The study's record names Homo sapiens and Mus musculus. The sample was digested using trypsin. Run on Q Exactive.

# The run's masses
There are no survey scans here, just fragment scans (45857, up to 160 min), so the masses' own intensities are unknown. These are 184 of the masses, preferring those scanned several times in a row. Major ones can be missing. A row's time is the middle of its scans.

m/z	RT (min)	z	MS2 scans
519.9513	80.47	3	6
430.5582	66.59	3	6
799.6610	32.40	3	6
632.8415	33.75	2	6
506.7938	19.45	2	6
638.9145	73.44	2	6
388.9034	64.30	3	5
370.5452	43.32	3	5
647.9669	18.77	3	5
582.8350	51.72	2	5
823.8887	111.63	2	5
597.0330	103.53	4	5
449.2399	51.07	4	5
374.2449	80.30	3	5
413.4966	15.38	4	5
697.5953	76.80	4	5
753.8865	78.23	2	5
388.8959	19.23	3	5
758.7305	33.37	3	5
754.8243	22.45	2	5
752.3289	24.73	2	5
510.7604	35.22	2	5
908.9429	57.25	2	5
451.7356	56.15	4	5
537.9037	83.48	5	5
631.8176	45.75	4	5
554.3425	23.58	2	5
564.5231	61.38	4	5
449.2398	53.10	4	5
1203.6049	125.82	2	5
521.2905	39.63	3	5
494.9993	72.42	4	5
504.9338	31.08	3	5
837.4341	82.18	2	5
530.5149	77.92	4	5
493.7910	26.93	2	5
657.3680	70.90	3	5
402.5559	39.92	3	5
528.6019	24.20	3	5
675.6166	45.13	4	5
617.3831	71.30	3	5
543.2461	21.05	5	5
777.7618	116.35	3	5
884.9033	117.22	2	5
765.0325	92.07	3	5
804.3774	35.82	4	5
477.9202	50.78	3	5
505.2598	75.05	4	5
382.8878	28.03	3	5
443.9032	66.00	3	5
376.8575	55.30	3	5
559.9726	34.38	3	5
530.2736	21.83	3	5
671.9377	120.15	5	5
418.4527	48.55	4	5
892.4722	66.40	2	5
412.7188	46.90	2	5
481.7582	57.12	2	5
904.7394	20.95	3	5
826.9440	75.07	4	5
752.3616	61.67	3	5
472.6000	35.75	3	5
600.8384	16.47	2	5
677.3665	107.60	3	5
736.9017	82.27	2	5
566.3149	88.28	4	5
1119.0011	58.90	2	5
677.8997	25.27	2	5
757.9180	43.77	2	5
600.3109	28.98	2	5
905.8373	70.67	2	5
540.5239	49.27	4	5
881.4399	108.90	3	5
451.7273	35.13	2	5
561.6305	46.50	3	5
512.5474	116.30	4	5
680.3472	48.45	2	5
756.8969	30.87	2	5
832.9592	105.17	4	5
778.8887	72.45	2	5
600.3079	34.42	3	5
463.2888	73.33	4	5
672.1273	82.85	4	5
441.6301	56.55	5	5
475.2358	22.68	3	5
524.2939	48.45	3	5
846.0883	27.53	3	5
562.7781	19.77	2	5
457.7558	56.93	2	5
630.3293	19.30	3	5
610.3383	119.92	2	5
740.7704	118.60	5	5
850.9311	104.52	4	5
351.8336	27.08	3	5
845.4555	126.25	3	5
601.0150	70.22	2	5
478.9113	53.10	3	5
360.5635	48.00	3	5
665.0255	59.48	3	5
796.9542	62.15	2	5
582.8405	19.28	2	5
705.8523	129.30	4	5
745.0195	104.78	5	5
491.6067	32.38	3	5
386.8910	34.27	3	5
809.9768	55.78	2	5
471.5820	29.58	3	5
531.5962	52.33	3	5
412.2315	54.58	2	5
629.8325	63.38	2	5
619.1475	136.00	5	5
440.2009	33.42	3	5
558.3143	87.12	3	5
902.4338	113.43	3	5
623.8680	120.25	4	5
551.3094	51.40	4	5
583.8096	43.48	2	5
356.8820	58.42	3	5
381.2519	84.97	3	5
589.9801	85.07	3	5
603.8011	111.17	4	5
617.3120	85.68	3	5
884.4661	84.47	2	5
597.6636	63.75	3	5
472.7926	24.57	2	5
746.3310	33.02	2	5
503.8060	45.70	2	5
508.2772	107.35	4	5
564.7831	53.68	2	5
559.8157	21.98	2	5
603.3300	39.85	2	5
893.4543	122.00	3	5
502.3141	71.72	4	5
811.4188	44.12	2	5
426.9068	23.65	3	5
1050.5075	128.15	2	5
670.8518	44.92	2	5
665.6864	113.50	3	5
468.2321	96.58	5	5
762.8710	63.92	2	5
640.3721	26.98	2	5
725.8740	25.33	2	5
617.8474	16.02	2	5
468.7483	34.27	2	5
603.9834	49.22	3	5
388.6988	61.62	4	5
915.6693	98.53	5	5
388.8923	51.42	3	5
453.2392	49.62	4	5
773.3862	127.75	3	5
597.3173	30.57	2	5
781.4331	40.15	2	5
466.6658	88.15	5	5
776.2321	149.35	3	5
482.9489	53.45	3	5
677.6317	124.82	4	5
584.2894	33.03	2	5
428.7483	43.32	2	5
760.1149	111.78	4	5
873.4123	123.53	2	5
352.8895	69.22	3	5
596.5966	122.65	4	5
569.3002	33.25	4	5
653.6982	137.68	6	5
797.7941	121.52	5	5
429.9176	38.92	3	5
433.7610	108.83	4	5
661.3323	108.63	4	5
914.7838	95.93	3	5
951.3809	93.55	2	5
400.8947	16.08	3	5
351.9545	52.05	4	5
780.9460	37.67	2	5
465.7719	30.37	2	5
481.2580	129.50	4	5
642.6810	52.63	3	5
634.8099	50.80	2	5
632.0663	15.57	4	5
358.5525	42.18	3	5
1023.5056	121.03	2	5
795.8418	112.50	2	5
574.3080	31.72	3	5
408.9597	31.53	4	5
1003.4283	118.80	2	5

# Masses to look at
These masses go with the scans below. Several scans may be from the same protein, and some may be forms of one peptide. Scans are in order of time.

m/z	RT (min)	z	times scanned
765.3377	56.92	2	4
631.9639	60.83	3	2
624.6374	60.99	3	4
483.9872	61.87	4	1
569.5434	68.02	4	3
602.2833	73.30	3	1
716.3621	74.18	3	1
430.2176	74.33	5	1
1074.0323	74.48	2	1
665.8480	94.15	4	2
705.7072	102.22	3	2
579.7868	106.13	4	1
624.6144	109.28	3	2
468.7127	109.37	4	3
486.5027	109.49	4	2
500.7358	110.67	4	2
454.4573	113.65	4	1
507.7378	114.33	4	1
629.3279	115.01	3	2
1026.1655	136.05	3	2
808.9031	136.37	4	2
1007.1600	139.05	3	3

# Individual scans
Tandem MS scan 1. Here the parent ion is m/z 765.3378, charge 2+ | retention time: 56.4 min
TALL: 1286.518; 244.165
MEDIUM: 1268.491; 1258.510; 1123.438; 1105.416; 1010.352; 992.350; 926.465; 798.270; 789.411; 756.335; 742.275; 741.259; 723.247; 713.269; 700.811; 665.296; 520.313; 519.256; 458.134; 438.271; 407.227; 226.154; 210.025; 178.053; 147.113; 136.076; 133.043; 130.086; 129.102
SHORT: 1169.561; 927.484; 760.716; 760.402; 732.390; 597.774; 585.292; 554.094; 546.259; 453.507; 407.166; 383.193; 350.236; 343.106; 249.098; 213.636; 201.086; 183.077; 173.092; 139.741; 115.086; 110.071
Ions assigned: 110.071 (immonium H); 129.102 (y1-H2O); 130.086 (y1-NH3); 133.043 (immonium C(cam)); 136.076 (immonium Y); 147.113 (y1); 173.092 (a2); 183.077 (b2-H2O); 201.086 (b2); 226.154 (y2-H2O); 244.165 (y2); 343.106 (b3-H2O); 383.193 (GPDL internal); 407.166 (HGPD internal); 407.227 (y3); 458.134 (b4-H2O); 519.256 (y9-NH3++); 520.313 (y4); 585.292 (y10++); 665.296 (y11++); 700.811 (y12++); 713.269 (a6); 723.247 (b6-H2O); 732.390 (y6); 741.259 (b6); 756.335 (prec-H2O++); 789.411 (y7); 798.270 (b7); 926.465 (y8); 992.350 (b9-H2O); 1010.352 (b9); 1105.416 (b10-H2O); 1123.438 (b10); 1169.561 (y10); 1258.510 (a11); 1268.491 (b11-H2O); 1286.518 (b11)
Plausible peptides:
* EAC[Carbamidomethyl]DQHGPDLYPK (about even, 50%)
* EAC[Carbamidomethyl]DQHGPDIYPK (about even, 50%)

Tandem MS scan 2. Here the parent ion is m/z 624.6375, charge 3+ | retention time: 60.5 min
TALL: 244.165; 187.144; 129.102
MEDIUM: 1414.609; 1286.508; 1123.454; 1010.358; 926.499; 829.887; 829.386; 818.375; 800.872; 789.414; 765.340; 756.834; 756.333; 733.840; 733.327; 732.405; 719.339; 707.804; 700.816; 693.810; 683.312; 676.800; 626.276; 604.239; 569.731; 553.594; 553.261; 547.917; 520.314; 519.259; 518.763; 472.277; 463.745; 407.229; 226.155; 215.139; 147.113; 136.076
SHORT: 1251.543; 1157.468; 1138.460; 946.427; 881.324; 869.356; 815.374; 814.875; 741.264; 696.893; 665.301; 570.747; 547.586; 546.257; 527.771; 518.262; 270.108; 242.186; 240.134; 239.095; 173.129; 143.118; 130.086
Ions assigned: 129.102 (y1-H2O); 130.086 (y1-NH3); 136.076 (immonium Y); 147.113 (y1); 187.144 (a2); 215.139 (b2); 226.155 (y2-H2O); 242.186 (LK internal); 244.165 (y2); 270.108 (GPD internal); 407.229 (y3); 463.745 (y8++); 472.277 (b4); 518.763 (y9-H2O++); 519.259 (y9-NH3++); 520.314 (y4); 527.771 (y9++); 553.261 (y14+++); 553.594 (y14+++ isotope); 665.301 (y11++); 676.800 (b12++); 700.816 (y12++); 756.333 (y13-H2O++); 756.834 (y13-NH3++); 765.340 (y13++); 789.414 (y7); 814.875 (b14++); 815.374 (b14++ isotope); 818.375 (b7); 829.386 (y14++); 829.887 (y14++ isotope); 946.427 (b8)
Plausible peptides:
* TLKEAC[Carbamidomethyl]DQHGPDLYPK (about even, 50%)
* TLKEAC[Carbamidomethyl]DQHGPDIYPK (about even, 50%)

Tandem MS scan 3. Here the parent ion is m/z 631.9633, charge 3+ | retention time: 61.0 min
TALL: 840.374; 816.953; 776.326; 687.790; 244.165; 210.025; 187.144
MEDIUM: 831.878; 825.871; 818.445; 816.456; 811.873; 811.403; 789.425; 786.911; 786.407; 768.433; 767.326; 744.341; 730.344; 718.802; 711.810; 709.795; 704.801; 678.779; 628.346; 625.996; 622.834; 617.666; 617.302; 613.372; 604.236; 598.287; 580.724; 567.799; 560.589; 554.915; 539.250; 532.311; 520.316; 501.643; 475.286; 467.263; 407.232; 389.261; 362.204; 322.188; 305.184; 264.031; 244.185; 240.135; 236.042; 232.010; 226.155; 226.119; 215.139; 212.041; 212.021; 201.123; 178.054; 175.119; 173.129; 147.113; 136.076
Ions assigned: 136.076 (immonium Y); 147.113 (y1); 187.144 (a2); 215.139 (b2); 226.155 (y2-H2O); 244.165 (y2); 407.232 (y3); 520.316 (y4); 560.589 (y14+++); 598.287 (y15+++); 678.779 (b12-H2O++); 687.790 (b12++); 711.810 (y12++); 744.341 (b13++); 767.326 (y13-H2O++); 776.326 (y13++); 811.403 (y7); 825.871 (b14++); 831.878 (y14-NH3++); 840.374 (y14++)
Plausible peptides:
* TLKEAC[Carbamidomethyl]DQHGPDLYPK and a sodium ion in place of a proton (+21.982 Da), position not fixed by the fragments (more likely than not, 75%)
* TLKEAC[Carbamidomethyl]DQHGPDIYPK, carrying a sodium ion in place of a proton (+21.982 Da) at an undetermined site (less likely, 15%)

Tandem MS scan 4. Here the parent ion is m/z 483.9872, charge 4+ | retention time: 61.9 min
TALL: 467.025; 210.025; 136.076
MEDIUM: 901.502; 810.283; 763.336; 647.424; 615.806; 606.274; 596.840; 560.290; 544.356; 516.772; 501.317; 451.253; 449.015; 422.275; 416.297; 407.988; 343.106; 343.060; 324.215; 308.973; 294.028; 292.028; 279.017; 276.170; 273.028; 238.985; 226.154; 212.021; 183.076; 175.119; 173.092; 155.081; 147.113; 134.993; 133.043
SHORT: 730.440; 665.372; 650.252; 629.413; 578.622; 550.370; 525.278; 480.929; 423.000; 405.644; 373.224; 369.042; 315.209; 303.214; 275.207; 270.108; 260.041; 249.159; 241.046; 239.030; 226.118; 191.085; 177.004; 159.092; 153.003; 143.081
Ions assigned: 133.043 (immonium C(cam)); 136.076 (immonium Y); 147.113 (y1); 173.092 (a2); 183.076 (b2-H2O); 270.108 (GPD internal); 275.207 (y2); 324.215 (y5++); 343.106 (b3-H2O); 373.224 (PKF internal); 422.275 (y3); 501.317 (PKFK internal); 550.370 (y4); 596.840 (y10++); 647.424 (y5); 665.372 (y11++)
Plausible peptides:
* EAC[Carbamidomethyl]DQHGPDLYPKFKK (about even, 45%)
* EAC[Carbamidomethyl]DQHGPDIYPKFKK (about even, 45%)

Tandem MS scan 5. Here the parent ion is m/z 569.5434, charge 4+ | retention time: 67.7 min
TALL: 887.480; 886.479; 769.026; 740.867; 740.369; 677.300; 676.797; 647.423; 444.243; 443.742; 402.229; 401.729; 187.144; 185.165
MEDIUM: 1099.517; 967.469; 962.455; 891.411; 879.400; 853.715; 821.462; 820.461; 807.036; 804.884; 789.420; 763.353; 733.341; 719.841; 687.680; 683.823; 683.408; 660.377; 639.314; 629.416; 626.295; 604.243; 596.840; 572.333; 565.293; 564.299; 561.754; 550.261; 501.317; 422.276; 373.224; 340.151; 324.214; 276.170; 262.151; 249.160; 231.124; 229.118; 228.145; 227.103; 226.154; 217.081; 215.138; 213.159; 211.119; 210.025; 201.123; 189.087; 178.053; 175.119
Ions assigned: 187.144 (a2); 215.138 (b2); 324.214 (y5++); 373.224 (PKF internal); 422.276 (y3); 501.317 (PKFK internal); 561.754 (b10-H2O++); 565.293 (prec-NH3++++); 596.840 (y10++); 647.423 (y5); 676.797 (b12++); 677.300 (b12++ isotope); 687.680 (y17+++); 733.341 (b13++)
Plausible peptides:
* TLKEAC[Carbamidomethyl]DQHGPDLYPKFKK (about even, 45%)
* TLKEAC[Carbamidomethyl]DQHGPDIYPKFKK (about even, 45%)

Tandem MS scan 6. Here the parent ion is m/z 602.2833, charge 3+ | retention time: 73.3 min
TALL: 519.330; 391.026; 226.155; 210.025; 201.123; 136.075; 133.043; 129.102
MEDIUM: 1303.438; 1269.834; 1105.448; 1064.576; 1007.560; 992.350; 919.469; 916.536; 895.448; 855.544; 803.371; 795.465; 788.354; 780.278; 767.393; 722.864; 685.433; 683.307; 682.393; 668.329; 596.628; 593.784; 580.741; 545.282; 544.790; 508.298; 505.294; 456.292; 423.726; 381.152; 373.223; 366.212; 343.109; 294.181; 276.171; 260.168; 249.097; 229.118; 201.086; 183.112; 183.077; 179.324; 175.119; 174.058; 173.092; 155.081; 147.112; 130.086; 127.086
Ions assigned: 129.102 (y1-H2O); 130.086 (y1-NH3); 133.043 (immonium C(cam)); 136.075 (immonium Y); 147.112 (y1); 173.092 (a2); 183.077 (b2-H2O); 201.086 (b2); 260.168 (y4++); 276.171 (y2-H2O); 294.181 (y2); 343.109 (b3-H2O); 373.223 (PKF internal); 381.152 (DQH internal); 519.330 (y4); 682.393 (y5); 722.864 (y12++); 780.278 (b7-H2O); 992.350 (b9-H2O); 1007.560 (y8); 1064.576 (y9); 1105.448 (b10-H2O)
Plausible peptides:
* EAC[Carbamidomethyl]DQHGPDLYPKFK (about even, 50%)
* EAC[Carbamidomethyl]DQHGPDIYPKFK (about even, 50%)

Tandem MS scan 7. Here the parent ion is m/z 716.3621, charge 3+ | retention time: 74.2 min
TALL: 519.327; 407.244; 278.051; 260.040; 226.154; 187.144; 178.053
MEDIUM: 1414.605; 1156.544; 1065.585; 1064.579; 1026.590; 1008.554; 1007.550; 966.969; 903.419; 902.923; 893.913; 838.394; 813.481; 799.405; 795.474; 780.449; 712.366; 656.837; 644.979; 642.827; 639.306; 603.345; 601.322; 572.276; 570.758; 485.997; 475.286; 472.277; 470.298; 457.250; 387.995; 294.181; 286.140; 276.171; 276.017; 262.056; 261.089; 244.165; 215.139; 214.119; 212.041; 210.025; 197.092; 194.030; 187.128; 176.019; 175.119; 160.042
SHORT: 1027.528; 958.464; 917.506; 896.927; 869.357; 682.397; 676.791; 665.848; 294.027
Ions assigned: 187.144 (a2); 215.139 (b2); 276.171 (y2-H2O); 294.181 (y2); 472.277 (b4); 519.327 (y4); 570.758 (b10++); 601.322 (y10++); 644.979 (y16+++); 656.837 (y11-NH3++); 676.791 (b12++); 682.397 (y5); 795.474 (y6); 838.394 (y14++); 893.913 (y15-H2O++); 902.923 (y15++); 903.419 (y15++ isotope); 958.464 (y16-NH3++); 966.969 (y16++); 1007.550 (y8); 1008.554 (y8 isotope); 1064.579 (y9); 1065.585 (y9 isotope)
Plausible peptides:
* TLKEAC[Carbamidomethyl]DQHGPDLYPKFK (about even, 45%)
* TLKEAC[Carbamidomethyl]DQHGPDIYPKFK (about even, 45%)

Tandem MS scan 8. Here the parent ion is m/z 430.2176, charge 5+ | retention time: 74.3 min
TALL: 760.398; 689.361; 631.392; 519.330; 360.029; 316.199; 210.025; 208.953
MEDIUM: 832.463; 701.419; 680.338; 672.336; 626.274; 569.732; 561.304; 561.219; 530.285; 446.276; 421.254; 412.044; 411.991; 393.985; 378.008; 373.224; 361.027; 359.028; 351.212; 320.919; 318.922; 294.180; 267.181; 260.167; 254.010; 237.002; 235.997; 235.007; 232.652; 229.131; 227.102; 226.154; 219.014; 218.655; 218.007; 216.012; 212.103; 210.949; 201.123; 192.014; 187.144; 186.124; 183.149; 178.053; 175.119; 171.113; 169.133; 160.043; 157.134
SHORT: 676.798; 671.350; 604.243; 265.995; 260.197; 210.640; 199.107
Ions assigned: 187.144 (a2); 260.167 (y4++); 294.180 (y2); 519.330 (y4); 676.798 (b12++)
Plausible peptides:
* TLKEAC[Carbamidomethyl]DQHGPDLYPKFK (less likely, 30%)
* TLKEAC[Carbamidomethyl]DQHGPDIYPKFK (less likely, 30%)

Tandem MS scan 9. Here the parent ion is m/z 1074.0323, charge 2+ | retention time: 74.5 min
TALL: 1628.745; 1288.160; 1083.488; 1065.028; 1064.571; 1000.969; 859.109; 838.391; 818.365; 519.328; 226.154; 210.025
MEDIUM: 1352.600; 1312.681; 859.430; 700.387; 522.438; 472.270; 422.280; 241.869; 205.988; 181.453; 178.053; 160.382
Ions assigned: 226.154 (PK internal); 422.280 (y3); 472.270 (b4); 519.328 (y4); 818.365 (b7); 838.391 (y14++); 1000.969 (b17++); 1064.571 (y9); 1065.028 (prec-H2O++); 1083.488 (b9); 1312.681 (y11-NH3); 1352.600 (b12); 1628.745 (b14)
Plausible peptides:
* TLKEAC[Carbamidomethyl]DQHGPDLYPKFK (about even, 45%)
* TLKEAC[Carbamidomethyl]DQHGPDIYPKFK (about even, 45%)

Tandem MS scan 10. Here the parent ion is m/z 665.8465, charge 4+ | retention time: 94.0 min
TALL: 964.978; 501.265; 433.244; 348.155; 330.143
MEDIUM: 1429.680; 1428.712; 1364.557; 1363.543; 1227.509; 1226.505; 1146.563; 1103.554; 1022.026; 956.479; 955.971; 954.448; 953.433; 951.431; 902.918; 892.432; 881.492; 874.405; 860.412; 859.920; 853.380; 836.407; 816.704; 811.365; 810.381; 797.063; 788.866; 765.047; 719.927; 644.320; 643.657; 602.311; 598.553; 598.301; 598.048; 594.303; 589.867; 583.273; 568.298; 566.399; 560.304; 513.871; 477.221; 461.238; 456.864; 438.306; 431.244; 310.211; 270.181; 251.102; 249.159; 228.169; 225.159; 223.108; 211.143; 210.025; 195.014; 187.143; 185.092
Ions assigned: 270.181 (b3); 310.211 (PLV internal); 330.143 (PSY-H2O internal); 348.155 (PSY internal); 438.306 (PLVK internal); 461.238 (PSYI internal); 501.265 (y4); 566.399 (PLVKK internal); 598.048 (y20++++); 598.301 (y20++++ isotope); 598.553 (y20++++ 2nd isotope); 602.311 (y5); 643.657 (y16+++); 797.063 (y20+++); 810.381 (y13++); 836.407 (y7); 859.920 (y14++); 951.431 (y8); 955.971 (y16-H2O++); 956.479 (y16-NH3++); 964.978 (y16++); 1146.563 (y19++); 1226.505 (y10); 1227.509 (y10 isotope); 1363.543 (y11); 1364.557 (y11 isotope)
Plausible peptides:
* AVVPSYIPLVKKHC[Carbamidomethyl]DDSFTPQEK with an M+2 precursor (almost certain, 99%)

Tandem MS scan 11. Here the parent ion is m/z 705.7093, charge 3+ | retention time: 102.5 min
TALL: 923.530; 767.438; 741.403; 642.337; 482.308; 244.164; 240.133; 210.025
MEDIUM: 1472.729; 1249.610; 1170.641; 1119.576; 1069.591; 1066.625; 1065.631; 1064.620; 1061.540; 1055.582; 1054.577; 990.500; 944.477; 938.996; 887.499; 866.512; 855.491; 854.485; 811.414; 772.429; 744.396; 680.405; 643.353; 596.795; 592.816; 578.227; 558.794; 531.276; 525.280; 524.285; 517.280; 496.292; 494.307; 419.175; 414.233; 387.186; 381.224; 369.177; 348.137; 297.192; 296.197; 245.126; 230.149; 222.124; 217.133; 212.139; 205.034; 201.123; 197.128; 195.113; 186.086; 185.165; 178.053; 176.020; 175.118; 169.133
Ions assigned: 212.139 (b2-H2O); 230.149 (b2); 244.164 (y2); 297.192 (y5++); 348.137 (PFC internal); 381.224 (y3); 414.233 (DGKL internal); 419.175 (PFCA internal); 494.307 (y4); 531.276 (b10++); 596.795 (b11++); 680.405 (y6); 767.438 (y7); 811.414 (b16++); 866.512 (y8); 887.499 (b8); 923.530 (y9); 990.500 (b9); 1054.577 (y10); 1061.540 (b10); 1249.610 (b12); 1472.729 (y14)
Plausible peptides:
* TKDGKLPFCAMGVSSVIHPK (almost certain, 99%)

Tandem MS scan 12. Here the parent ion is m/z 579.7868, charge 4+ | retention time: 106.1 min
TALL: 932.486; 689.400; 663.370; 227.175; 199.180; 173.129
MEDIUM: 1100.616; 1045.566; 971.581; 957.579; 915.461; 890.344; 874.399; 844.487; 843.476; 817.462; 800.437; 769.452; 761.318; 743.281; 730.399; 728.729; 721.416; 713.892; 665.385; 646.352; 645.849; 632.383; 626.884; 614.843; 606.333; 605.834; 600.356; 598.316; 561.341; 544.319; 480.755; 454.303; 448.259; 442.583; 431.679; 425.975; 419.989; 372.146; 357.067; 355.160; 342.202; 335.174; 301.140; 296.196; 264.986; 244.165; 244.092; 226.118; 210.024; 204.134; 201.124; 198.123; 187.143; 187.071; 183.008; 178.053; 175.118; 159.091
Ions assigned: 159.091 (immonium W); 175.118 (y1); 355.160 (PQE internal); 372.146 (b6++); 442.583 (y10+++); 544.319 (y4); 605.834 (y9-H2O++); 606.333 (y9-NH3++); 614.843 (y9++); 663.370 (y10++); 713.892 (y11++); 730.399 (y5); 743.281 (b6); 843.476 (y6); 890.344 (b7); 971.581 (y7); 1100.616 (y8)
Plausible peptides:
* KHC[Carbamidomethyl]DDSFTPQEKLWQQLR (almost certain, 99%)
Apparently also in the isolation window: LLDQGALLMGK, 2+, precursor 579.83. Ions: 204.134 (y2); 227.175 (b2); 335.174 (y3); 342.202 (b3); 448.259 (y4); 561.341 (y5); 598.316 (b6); 632.383 (y6); 689.400 (y7); 817.462 (y8); 932.486 (y9); 1045.566 (y10)

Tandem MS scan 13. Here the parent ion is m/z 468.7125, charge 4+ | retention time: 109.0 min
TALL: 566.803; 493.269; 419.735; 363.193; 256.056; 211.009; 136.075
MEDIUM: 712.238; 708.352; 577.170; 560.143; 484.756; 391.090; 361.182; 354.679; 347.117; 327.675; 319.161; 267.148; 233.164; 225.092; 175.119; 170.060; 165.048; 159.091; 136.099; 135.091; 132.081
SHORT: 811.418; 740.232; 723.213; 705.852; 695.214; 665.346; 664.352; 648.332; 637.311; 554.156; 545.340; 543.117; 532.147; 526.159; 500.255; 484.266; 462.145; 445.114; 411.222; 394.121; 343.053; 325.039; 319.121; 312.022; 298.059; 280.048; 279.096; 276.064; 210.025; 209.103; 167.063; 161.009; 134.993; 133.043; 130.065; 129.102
Ions assigned: 133.043 (immonium C(cam)); 136.075 (immonium Y); 159.091 (immonium W); 175.119 (y1); 209.103 (AH internal); 276.064 (C[Carbamidomethyl]D internal); 279.096 (DY internal); 319.121 (a2); 319.161 (y5-NH3++); 327.675 (y5++); 347.117 (b2); 354.679 (y6-NH3++); 361.182 (y3); 363.193 (y6++); 391.090 (C[Carbamidomethyl]DD internal); 394.121 (DDY internal); 411.222 (y7-NH3++); 419.735 (y7++); 462.145 (b3); 484.266 (y8-H2O++); 484.756 (y8-NH3++); 493.269 (y8++); 500.255 (y4-NH3); 554.156 (C[Carbamidomethyl]DDY internal); 566.803 (y9++); 577.170 (b4); 637.311 (y5-NH3); 648.332 (y10++); 705.852 (y11++); 708.352 (y6-NH3); 712.238 (a5); 740.232 (b5)
Plausible peptides:
* WC[Carbamidomethyl]DDYFFIAHRGER (almost certain, 99%)

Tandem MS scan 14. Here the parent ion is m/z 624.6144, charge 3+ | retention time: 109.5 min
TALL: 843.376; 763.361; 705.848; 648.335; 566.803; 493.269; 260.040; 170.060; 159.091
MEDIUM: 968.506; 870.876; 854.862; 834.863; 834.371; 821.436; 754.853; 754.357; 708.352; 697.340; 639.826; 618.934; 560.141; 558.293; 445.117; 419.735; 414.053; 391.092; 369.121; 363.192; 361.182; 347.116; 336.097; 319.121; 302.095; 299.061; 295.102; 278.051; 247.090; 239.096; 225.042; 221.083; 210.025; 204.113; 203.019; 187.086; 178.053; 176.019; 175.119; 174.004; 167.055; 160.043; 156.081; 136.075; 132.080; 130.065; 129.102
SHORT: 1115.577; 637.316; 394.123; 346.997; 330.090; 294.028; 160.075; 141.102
The same neutral mass as scan 13, at another charge and at about the same time. Recurring here: that scan's y1, y3, y6++, y7++, y8++, y9++, y10++ and y11++.
Ions assigned: 136.075 (immonium Y); 159.091 (immonium W); 175.119 (y1); 319.121 (a2); 347.116 (b2); 361.182 (y3); 363.192 (y6++); 391.092 (C[Carbamidomethyl]DD internal); 394.123 (DDY internal); 419.735 (y7++); 493.269 (y8++); 558.293 (y9-NH3++); 566.803 (y9++); 618.934 (prec-NH3+++); 637.316 (y5-NH3); 639.826 (y10-NH3++); 648.335 (y10++); 697.340 (y11-NH3++); 705.848 (y11++); 708.352 (y6-NH3); 754.357 (y12-H2O++); 754.853 (y12-NH3++); 763.361 (y12++); 821.436 (y7-NH3); 834.371 (y13-H2O++); 834.863 (y13-NH3++); 843.376 (y13++); 968.506 (y8-NH3); 1115.577 (y9-NH3)
Plausible peptides:
* WC[Carbamidomethyl]DDYFFIAHRGER (almost certain, 99%)

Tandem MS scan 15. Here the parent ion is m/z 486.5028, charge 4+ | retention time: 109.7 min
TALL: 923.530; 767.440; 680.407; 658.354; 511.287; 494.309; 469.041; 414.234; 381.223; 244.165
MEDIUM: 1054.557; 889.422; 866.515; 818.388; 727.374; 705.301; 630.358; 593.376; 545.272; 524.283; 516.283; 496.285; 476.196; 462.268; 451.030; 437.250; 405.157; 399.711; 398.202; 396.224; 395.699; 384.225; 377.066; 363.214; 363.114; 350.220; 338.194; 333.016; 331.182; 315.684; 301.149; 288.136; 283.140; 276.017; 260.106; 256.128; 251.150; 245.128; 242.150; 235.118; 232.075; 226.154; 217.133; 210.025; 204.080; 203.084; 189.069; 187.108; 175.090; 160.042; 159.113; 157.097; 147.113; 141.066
Against scan 11, this peptide measures about 172.12 Da lighter. Shared peaks include that scan's y2, y3, y4, y6, y7, y8 and y9. Shifted by that mass: scan 11's b9 to 818.388 (b7 here), b10 to 889.422 (b8 here).
Ions assigned: 147.113 (y1); 157.097 (GV internal); 159.113 (VS-CO internal); 175.090 (AM-CO internal); 187.108 (VS internal); 189.069 (MG internal); 203.084 (AM internal); 204.080 (C[Carbamidomethyl]A-CO internal); 217.133 (PF-CO internal); 226.154 (y2-H2O); 232.075 (C[Carbamidomethyl]A internal); 235.118 (HP internal); 244.165 (y2); 245.128 (PF internal); 251.150 (IH internal); 260.106 (AMG internal); 283.140 (b3-H2O); 288.136 (MGV internal); 301.149 (b3); 350.220 (VIH internal); 363.114 (C[Carbamidomethyl]AM internal); 363.214 (y3-H2O); 381.223 (y3); 384.225 (y7++); 396.224 (b4-H2O); 405.157 (PFC[Carbamidomethyl] internal); 414.234 (b4); 437.250 (SVIH internal); 462.268 (y9++); 476.196 (PFC[Carbamidomethyl]A internal); 494.309 (y4); 511.287 (b5); 593.376 (y5); 630.358 (a6); 658.354 (b6); 680.407 (y6); 767.440 (y7); 818.388 (b7); 866.515 (y8); 889.422 (b8); 923.530 (y9)
Plausible peptides:
* DGKLPFC[Carbamidomethyl]AMGVSSVIHPK (almost certain, 99%)

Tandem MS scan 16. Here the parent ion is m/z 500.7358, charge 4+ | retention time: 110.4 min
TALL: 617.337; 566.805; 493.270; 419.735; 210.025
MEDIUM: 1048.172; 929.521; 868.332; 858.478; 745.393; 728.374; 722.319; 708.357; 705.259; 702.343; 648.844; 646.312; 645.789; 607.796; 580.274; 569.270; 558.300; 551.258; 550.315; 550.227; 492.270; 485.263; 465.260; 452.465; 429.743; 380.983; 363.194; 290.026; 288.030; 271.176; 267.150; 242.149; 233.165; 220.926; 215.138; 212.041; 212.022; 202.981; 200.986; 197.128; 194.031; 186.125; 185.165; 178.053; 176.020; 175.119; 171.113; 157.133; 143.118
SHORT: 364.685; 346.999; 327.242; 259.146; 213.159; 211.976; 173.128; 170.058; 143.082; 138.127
Relative to scan 14, this peptide measures about 128.09 Da heavier. The peaks in common include that scan's y1, y6++, y7++, y8++ and y9++.
Ions assigned: 175.119 (y1); 259.146 (y4++); 363.194 (y6++); 419.735 (y7++); 493.270 (y8++); 566.805 (y9++); 705.259 (b5); 708.357 (y6-NH3); 868.332 (b6)
Plausible peptides:
* KWC[Carbamidomethyl]DDYFFIAHRGER (almost certain, 99%)
Apparently also in the isolation window: KSTDHPKYSDMIVAAIQAEKNR, 5+, precursor 501.26. Ions: 569.270 (b5); 617.337 (y5); 745.393 (y6); 858.478 (y7); 929.521 (y8)

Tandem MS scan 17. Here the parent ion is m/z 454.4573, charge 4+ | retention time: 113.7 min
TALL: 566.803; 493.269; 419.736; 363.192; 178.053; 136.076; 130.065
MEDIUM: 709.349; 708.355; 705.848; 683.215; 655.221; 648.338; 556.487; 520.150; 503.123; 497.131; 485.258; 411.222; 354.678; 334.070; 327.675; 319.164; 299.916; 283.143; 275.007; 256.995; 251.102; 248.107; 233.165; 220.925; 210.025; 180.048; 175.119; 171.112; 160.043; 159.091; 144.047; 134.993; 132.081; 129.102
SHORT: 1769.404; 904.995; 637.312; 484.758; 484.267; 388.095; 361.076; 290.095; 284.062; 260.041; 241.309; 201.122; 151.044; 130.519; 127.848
Against scan 13, the neutral mass is about 57.02 Da lighter. The peaks in common include scan 13's y1, y5++, y6++, y7++, y8++, y9++, y10++ and y11++. Shifted by that mass: scan 13's b2 to 290.095, b4 to 520.150, b5 to 683.215.
Ions assigned: 136.076 (immonium Y); 159.091 (immonium W); 175.119 (y1); 290.095 (b2); 319.164 (y5-NH3++); 327.675 (y5++); 334.070 (CDD internal); 354.678 (y6-NH3++); 363.192 (y6++); 411.222 (y7-NH3++); 419.736 (y7++); 484.267 (y8-H2O++); 484.758 (y8-NH3++); 493.269 (y8++); 497.131 (CDDY internal); 520.150 (b4); 566.803 (y9++); 637.312 (y5-NH3); 648.338 (y10++); 655.221 (a5); 683.215 (b5); 705.848 (y11++); 708.355 (y6-NH3)
Plausible peptides:
* WCDDYFFIAHRGER (almost certain, 99%)

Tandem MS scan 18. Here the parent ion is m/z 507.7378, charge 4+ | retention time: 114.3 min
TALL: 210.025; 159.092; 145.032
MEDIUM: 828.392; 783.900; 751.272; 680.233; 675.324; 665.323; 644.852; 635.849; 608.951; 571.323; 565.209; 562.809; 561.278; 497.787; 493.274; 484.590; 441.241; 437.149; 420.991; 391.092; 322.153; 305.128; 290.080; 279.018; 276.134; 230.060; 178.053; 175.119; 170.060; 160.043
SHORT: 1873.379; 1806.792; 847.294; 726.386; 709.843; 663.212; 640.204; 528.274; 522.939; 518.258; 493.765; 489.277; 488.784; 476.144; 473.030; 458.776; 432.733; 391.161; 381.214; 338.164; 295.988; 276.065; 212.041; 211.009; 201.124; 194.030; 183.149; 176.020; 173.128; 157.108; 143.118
Relative to scan 14, this peptide measures about 156.10 Da heavier. Recurring here: that scan's y1. Moved by the same mass, divided by the ion's charge: scan 14's y6++ to 441.241 (y7++ here), y7++ to 497.787 (y8++ here), y8++ to 571.323 (y9++ here), y9++ to 644.852 (y10++ here), y10++ to 726.386 (y11++ here).
Ions assigned: 157.108 (y1-H2O); 159.092 (immonium W); 175.119 (y1); 381.214 (y9+++); 391.092 (C[Carbamidomethyl]DD internal); 432.733 (y7-NH3++); 441.241 (y7++); 484.590 (y11+++); 488.784 (y8-H2O++); 489.277 (y8-NH3++); 497.787 (y8++); 522.939 (y12+++); 561.278 (y13+++); 562.809 (y9-NH3++); 571.323 (y9++); 635.849 (y10-H2O++); 644.852 (y10++); 726.386 (y11++); 783.900 (y12++)
Plausible peptides:
* WC[Carbamidomethyl]DDYFFIAHRGERR (almost certain, 99%)

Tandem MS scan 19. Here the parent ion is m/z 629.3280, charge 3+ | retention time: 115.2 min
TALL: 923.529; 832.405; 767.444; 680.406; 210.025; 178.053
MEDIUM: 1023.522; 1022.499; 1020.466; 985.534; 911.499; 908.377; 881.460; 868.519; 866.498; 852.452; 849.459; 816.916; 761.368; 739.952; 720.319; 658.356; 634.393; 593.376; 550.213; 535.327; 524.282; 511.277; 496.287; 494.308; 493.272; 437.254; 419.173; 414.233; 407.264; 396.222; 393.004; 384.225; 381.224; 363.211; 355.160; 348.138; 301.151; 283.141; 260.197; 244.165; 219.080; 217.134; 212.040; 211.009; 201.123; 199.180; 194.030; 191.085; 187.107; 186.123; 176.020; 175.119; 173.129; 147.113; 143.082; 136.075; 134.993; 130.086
Against scan 15, this peptide measures about 57.02 Da lighter. The peaks in common include that scan's y2, y3, y4, y5, y6, y7, y7++ and y9. Shifted by that mass: that scan's b7 to 761.368, b8 to 832.405.
Ions assigned: 130.086 (y1-NH3); 147.113 (y1); 186.123 (GK internal); 187.107 (VS internal); 244.165 (y2); 283.141 (b3-H2O); 301.151 (b3); 348.138 (PFC internal); 363.211 (y3-H2O); 381.224 (y3); 384.225 (y7++); 396.222 (b4-H2O); 414.233 (b4); 419.173 (PFCA internal); 437.254 (SVIH internal); 493.272 (b5-H2O); 494.308 (y4); 550.213 (PFCAM internal); 593.376 (y5); 658.356 (b6); 680.406 (y6); 761.368 (b7); 767.444 (y7); 832.405 (b8); 923.529 (y9); 1020.466 (b10)
Plausible peptides:
* DGKLPFCAMGVSSVIHPK (almost certain, 99%)

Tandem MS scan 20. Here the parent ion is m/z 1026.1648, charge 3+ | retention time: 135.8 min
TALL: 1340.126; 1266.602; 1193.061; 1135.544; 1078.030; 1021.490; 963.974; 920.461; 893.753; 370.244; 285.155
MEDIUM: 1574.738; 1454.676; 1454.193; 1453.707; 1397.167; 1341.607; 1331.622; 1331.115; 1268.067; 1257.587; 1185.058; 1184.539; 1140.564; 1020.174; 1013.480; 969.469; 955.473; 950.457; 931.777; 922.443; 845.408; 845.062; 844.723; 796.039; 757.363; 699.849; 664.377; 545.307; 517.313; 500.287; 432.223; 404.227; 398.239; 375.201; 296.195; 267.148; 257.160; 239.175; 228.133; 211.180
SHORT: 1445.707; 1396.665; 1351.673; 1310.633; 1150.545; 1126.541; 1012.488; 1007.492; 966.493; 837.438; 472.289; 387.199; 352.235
Ions assigned: 228.133 (b3); 257.160 (a4); 267.148 (b4-H2O); 285.155 (b4); 370.244 (a5); 375.201 (FVQ internal); 398.239 (b5); 517.313 (a6); 545.307 (b6); 699.849 (y11++); 920.461 (y15++); 950.457 (y24+++); 963.974 (y16++); 1012.488 (y17-H2O++); 1021.490 (y17++); 1078.030 (y18++); 1126.541 (y19-H2O++); 1135.544 (y19++); 1150.545 (b11); 1184.539 (y20-NH3++); 1193.061 (y20++); 1257.587 (y21-H2O++); 1266.602 (y21++); 1331.115 (y22-H2O++); 1331.622 (y22-NH3++); 1340.126 (y22++); 1396.665 (y23++); 1397.167 (y23++ isotope)
Plausible peptides:
* GIGGIFFDDLDSPSKEEVFRFVQSC[Carbamidomethyl]AR (highly likely, 90%)

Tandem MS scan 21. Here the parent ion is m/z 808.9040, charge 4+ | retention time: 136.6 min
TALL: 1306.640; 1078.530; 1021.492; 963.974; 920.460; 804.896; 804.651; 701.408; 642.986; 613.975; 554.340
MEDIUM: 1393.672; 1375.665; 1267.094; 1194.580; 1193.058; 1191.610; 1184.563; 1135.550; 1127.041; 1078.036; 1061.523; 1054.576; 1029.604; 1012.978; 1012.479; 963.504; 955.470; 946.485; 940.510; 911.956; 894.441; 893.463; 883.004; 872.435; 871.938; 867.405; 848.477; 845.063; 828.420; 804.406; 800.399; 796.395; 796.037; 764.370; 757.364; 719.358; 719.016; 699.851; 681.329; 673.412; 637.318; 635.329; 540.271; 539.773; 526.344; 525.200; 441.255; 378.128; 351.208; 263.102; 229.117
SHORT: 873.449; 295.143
Relative to scan 20, the neutral mass is about 156.11 Da heavier. Shared peaks include scan 20's y11++, y15++, y16++, y17++, y18++, y19++ and y20++. Shifted by that mass: that scan's b5 to 554.340 (b6 here), b6 to 701.408 (b7 here), b11 to 1306.640 (b12 here).
Ions assigned: 229.117 (DL internal); 263.102 (FD internal); 295.143 (FF internal); 351.208 (b7++); 378.128 (FDD internal); 441.255 (b5); 525.200 (FFDD internal); 526.344 (a6); 539.773 (b10++); 540.271 (b10++ isotope); 554.340 (b6); 613.975 (y15+++); 635.329 (y10++); 642.986 (y16+++); 673.412 (a7); 681.329 (y17+++); 699.851 (y11++); 701.408 (b7); 719.016 (y18+++); 757.364 (y19+++); 764.370 (y12++); 804.406 (prec-H2O++++); 804.651 (prec-NH3++++); 804.896 (prec-NH3++++ isotope); 828.420 (y13++); 848.477 (b8); 867.405 (y7); 871.938 (y14++); 872.435 (y14++ isotope); 911.956 (y15-NH3++); 920.460 (y15++); 946.485 (b9-NH3); 955.470 (y16-NH3++); 963.504 (b9); 963.974 (y16++); 1012.479 (y17-H2O++); 1012.978 (y17-NH3++); 1021.492 (y17++); 1078.036 (y18++); 1078.530 (b10); 1127.041 (y19-NH3++); 1135.550 (y19++); 1191.610 (b11); 1193.058 (y20++); 1306.640 (b12); 1375.665 (b13-H2O); 1393.672 (b13)
Plausible peptides:
* RGIGGIFFDDLDSPSKEEVFRFVQSC[Carbamidomethyl]AR (almost certain, 99%)

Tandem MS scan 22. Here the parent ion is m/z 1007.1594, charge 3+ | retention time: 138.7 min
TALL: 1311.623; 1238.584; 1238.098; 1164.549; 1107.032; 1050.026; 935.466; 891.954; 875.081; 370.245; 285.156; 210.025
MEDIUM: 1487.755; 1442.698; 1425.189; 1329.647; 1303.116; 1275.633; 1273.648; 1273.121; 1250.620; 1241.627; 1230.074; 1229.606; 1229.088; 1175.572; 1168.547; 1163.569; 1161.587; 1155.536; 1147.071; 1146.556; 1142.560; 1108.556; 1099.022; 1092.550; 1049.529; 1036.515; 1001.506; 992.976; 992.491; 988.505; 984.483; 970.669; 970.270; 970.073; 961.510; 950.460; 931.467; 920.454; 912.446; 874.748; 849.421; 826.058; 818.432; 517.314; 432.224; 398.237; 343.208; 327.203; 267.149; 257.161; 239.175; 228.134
Relative to scan 20, this peptide measures about 57.02 Da lighter. Recurring here: that scan's b3, b4 and b5. Shifted by that mass, divided by the ion's charge: that scan's y15++ to 891.954, y16++ to 935.466, y17++ to 992.976, y18++ to 1049.529, y19++ to 1107.032.
Ions assigned: 228.134 (b3); 257.161 (a4); 267.149 (b4-H2O); 285.156 (b4); 370.245 (a5); 398.237 (b5); 891.954 (y15++); 935.466 (y16++); 950.460 (y25+++); 984.483 (y17-NH3++); 992.976 (y17++); 1049.529 (y18++); 1050.026 (y18++ isotope); 1107.032 (y19++); 1155.536 (y20-H2O++); 1164.549 (y20++); 1229.088 (y21-H2O++); 1238.098 (y21++); 1303.116 (y22-NH3++); 1311.623 (y22++); 1425.189 (y25++)
Plausible peptides:
* GIGGIFFDDLDSPSKEEVFRFVQSCAR (highly likely, 90%)

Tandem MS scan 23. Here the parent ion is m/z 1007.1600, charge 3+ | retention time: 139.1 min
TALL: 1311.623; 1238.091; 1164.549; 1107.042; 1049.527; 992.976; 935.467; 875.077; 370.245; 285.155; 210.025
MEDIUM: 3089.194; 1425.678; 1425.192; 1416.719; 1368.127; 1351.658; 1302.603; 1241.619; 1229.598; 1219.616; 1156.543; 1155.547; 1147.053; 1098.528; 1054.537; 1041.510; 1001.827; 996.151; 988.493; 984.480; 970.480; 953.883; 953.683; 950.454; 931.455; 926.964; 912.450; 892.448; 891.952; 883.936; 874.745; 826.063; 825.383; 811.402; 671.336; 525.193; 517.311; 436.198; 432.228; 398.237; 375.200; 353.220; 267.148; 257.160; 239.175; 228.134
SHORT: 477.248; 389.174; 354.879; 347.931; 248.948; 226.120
The same precursor as scan 22 and at about the same time. Recurring here: that scan's y17++, y18++, y19++, y20++, y21++, y22++, y25++ and y25+++.
Ions assigned: 228.134 (b3); 257.160 (a4); 267.148 (b4-H2O); 285.155 (b4); 370.245 (a5); 375.200 (FVQ internal); 398.237 (b5); 436.198 (y4); 671.336 (y11++); 891.952 (y15++); 892.448 (y15++ isotope); 926.964 (y16-NH3++); 931.455 (y24+++); 935.467 (y16++); 950.454 (y25+++); 984.480 (y17-NH3++); 992.976 (y17++); 1049.527 (y18++); 1098.528 (y19-NH3++); 1107.042 (y19++); 1155.547 (y20-H2O++); 1164.549 (y20++); 1219.616 (b22-H2O++); 1238.091 (y21++); 1302.603 (y22-H2O++); 1311.623 (y22++); 1425.192 (y25++)
Plausible peptides:
* GIGGIFFDDLDSPSKEEVFRFVQSCAR (almost certain, 99%)

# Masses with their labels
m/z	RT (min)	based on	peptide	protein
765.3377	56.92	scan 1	EAC[Carbamidomethyl]DQHGPDLYPK (I or L uncertain)	CPOX
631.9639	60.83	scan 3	TLKEAC[Carbamidomethyl]DQHGPDLYPK + a sodium ion in place of a proton (+21.982 Da) (site open) (I or L uncertain)	CPOX
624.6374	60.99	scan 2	TLKEAC[Carbamidomethyl]DQHGPDLYPK (I or L uncertain)	CPOX
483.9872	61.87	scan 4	EAC[Carbamidomethyl]DQHGPDLYPKFKK (I or L uncertain)	CPOX
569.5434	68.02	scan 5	TLKEAC[Carbamidomethyl]DQHGPDLYPKFKK (I or L uncertain)	CPOX
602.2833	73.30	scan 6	EAC[Carbamidomethyl]DQHGPDLYPKFK (I or L uncertain)	CPOX
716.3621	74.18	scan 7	TLKEAC[Carbamidomethyl]DQHGPDLYPKFK (I or L uncertain)	CPOX
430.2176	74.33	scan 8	TLKEAC[Carbamidomethyl]DQHGPDLYPKFK (only a guess)	CPOX, if the peptide is right
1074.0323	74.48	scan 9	TLKEAC[Carbamidomethyl]DQHGPDLYPKFK (I or L uncertain)	CPOX
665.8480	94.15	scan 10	AVVPSYIPLVKKHC[Carbamidomethyl]DDSFTPQEK with an M+2 precursor	CPOX
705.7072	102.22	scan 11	TKDGKLPFCAMGVSSVIHPK	CPOX
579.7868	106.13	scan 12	KHC[Carbamidomethyl]DDSFTPQEKLWQQLR	CPOX
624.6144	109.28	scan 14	WC[Carbamidomethyl]DDYFFIAHRGER	CPOX
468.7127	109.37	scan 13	WC[Carbamidomethyl]DDYFFIAHRGER	CPOX
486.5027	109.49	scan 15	DGKLPFC[Carbamidomethyl]AMGVSSVIHPK	CPOX
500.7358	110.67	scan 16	KWC[Carbamidomethyl]DDYFFIAHRGER	CPOX
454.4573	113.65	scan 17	WCDDYFFIAHRGER	CPOX
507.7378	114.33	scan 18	WC[Carbamidomethyl]DDYFFIAHRGERR	CPOX
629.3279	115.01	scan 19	DGKLPFCAMGVSSVIHPK	CPOX
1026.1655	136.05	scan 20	GIGGIFFDDLDSPSKEEVFRFVQSC[Carbamidomethyl]AR	CPOX
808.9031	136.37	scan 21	RGIGGIFFDDLDSPSKEEVFRFVQSC[Carbamidomethyl]AR	CPOX
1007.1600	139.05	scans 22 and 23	GIGGIFFDDLDSPSKEEVFRFVQSCAR	CPOX

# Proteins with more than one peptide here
- Scans 1, 2, 3, 4, 5, 6, 7, 9, 10, 11, 12, 13, 14, 15, 16, 17, 18, 19, 20, 21, 22 and 23: 15 peptides of Oxygen-dependent coproporphyrinogen-III oxidase, mitochondrial (CPOX, P36551). These scans cover residues 231-250 and 299-388 of its 454 residues. Scan 8 may belong here too.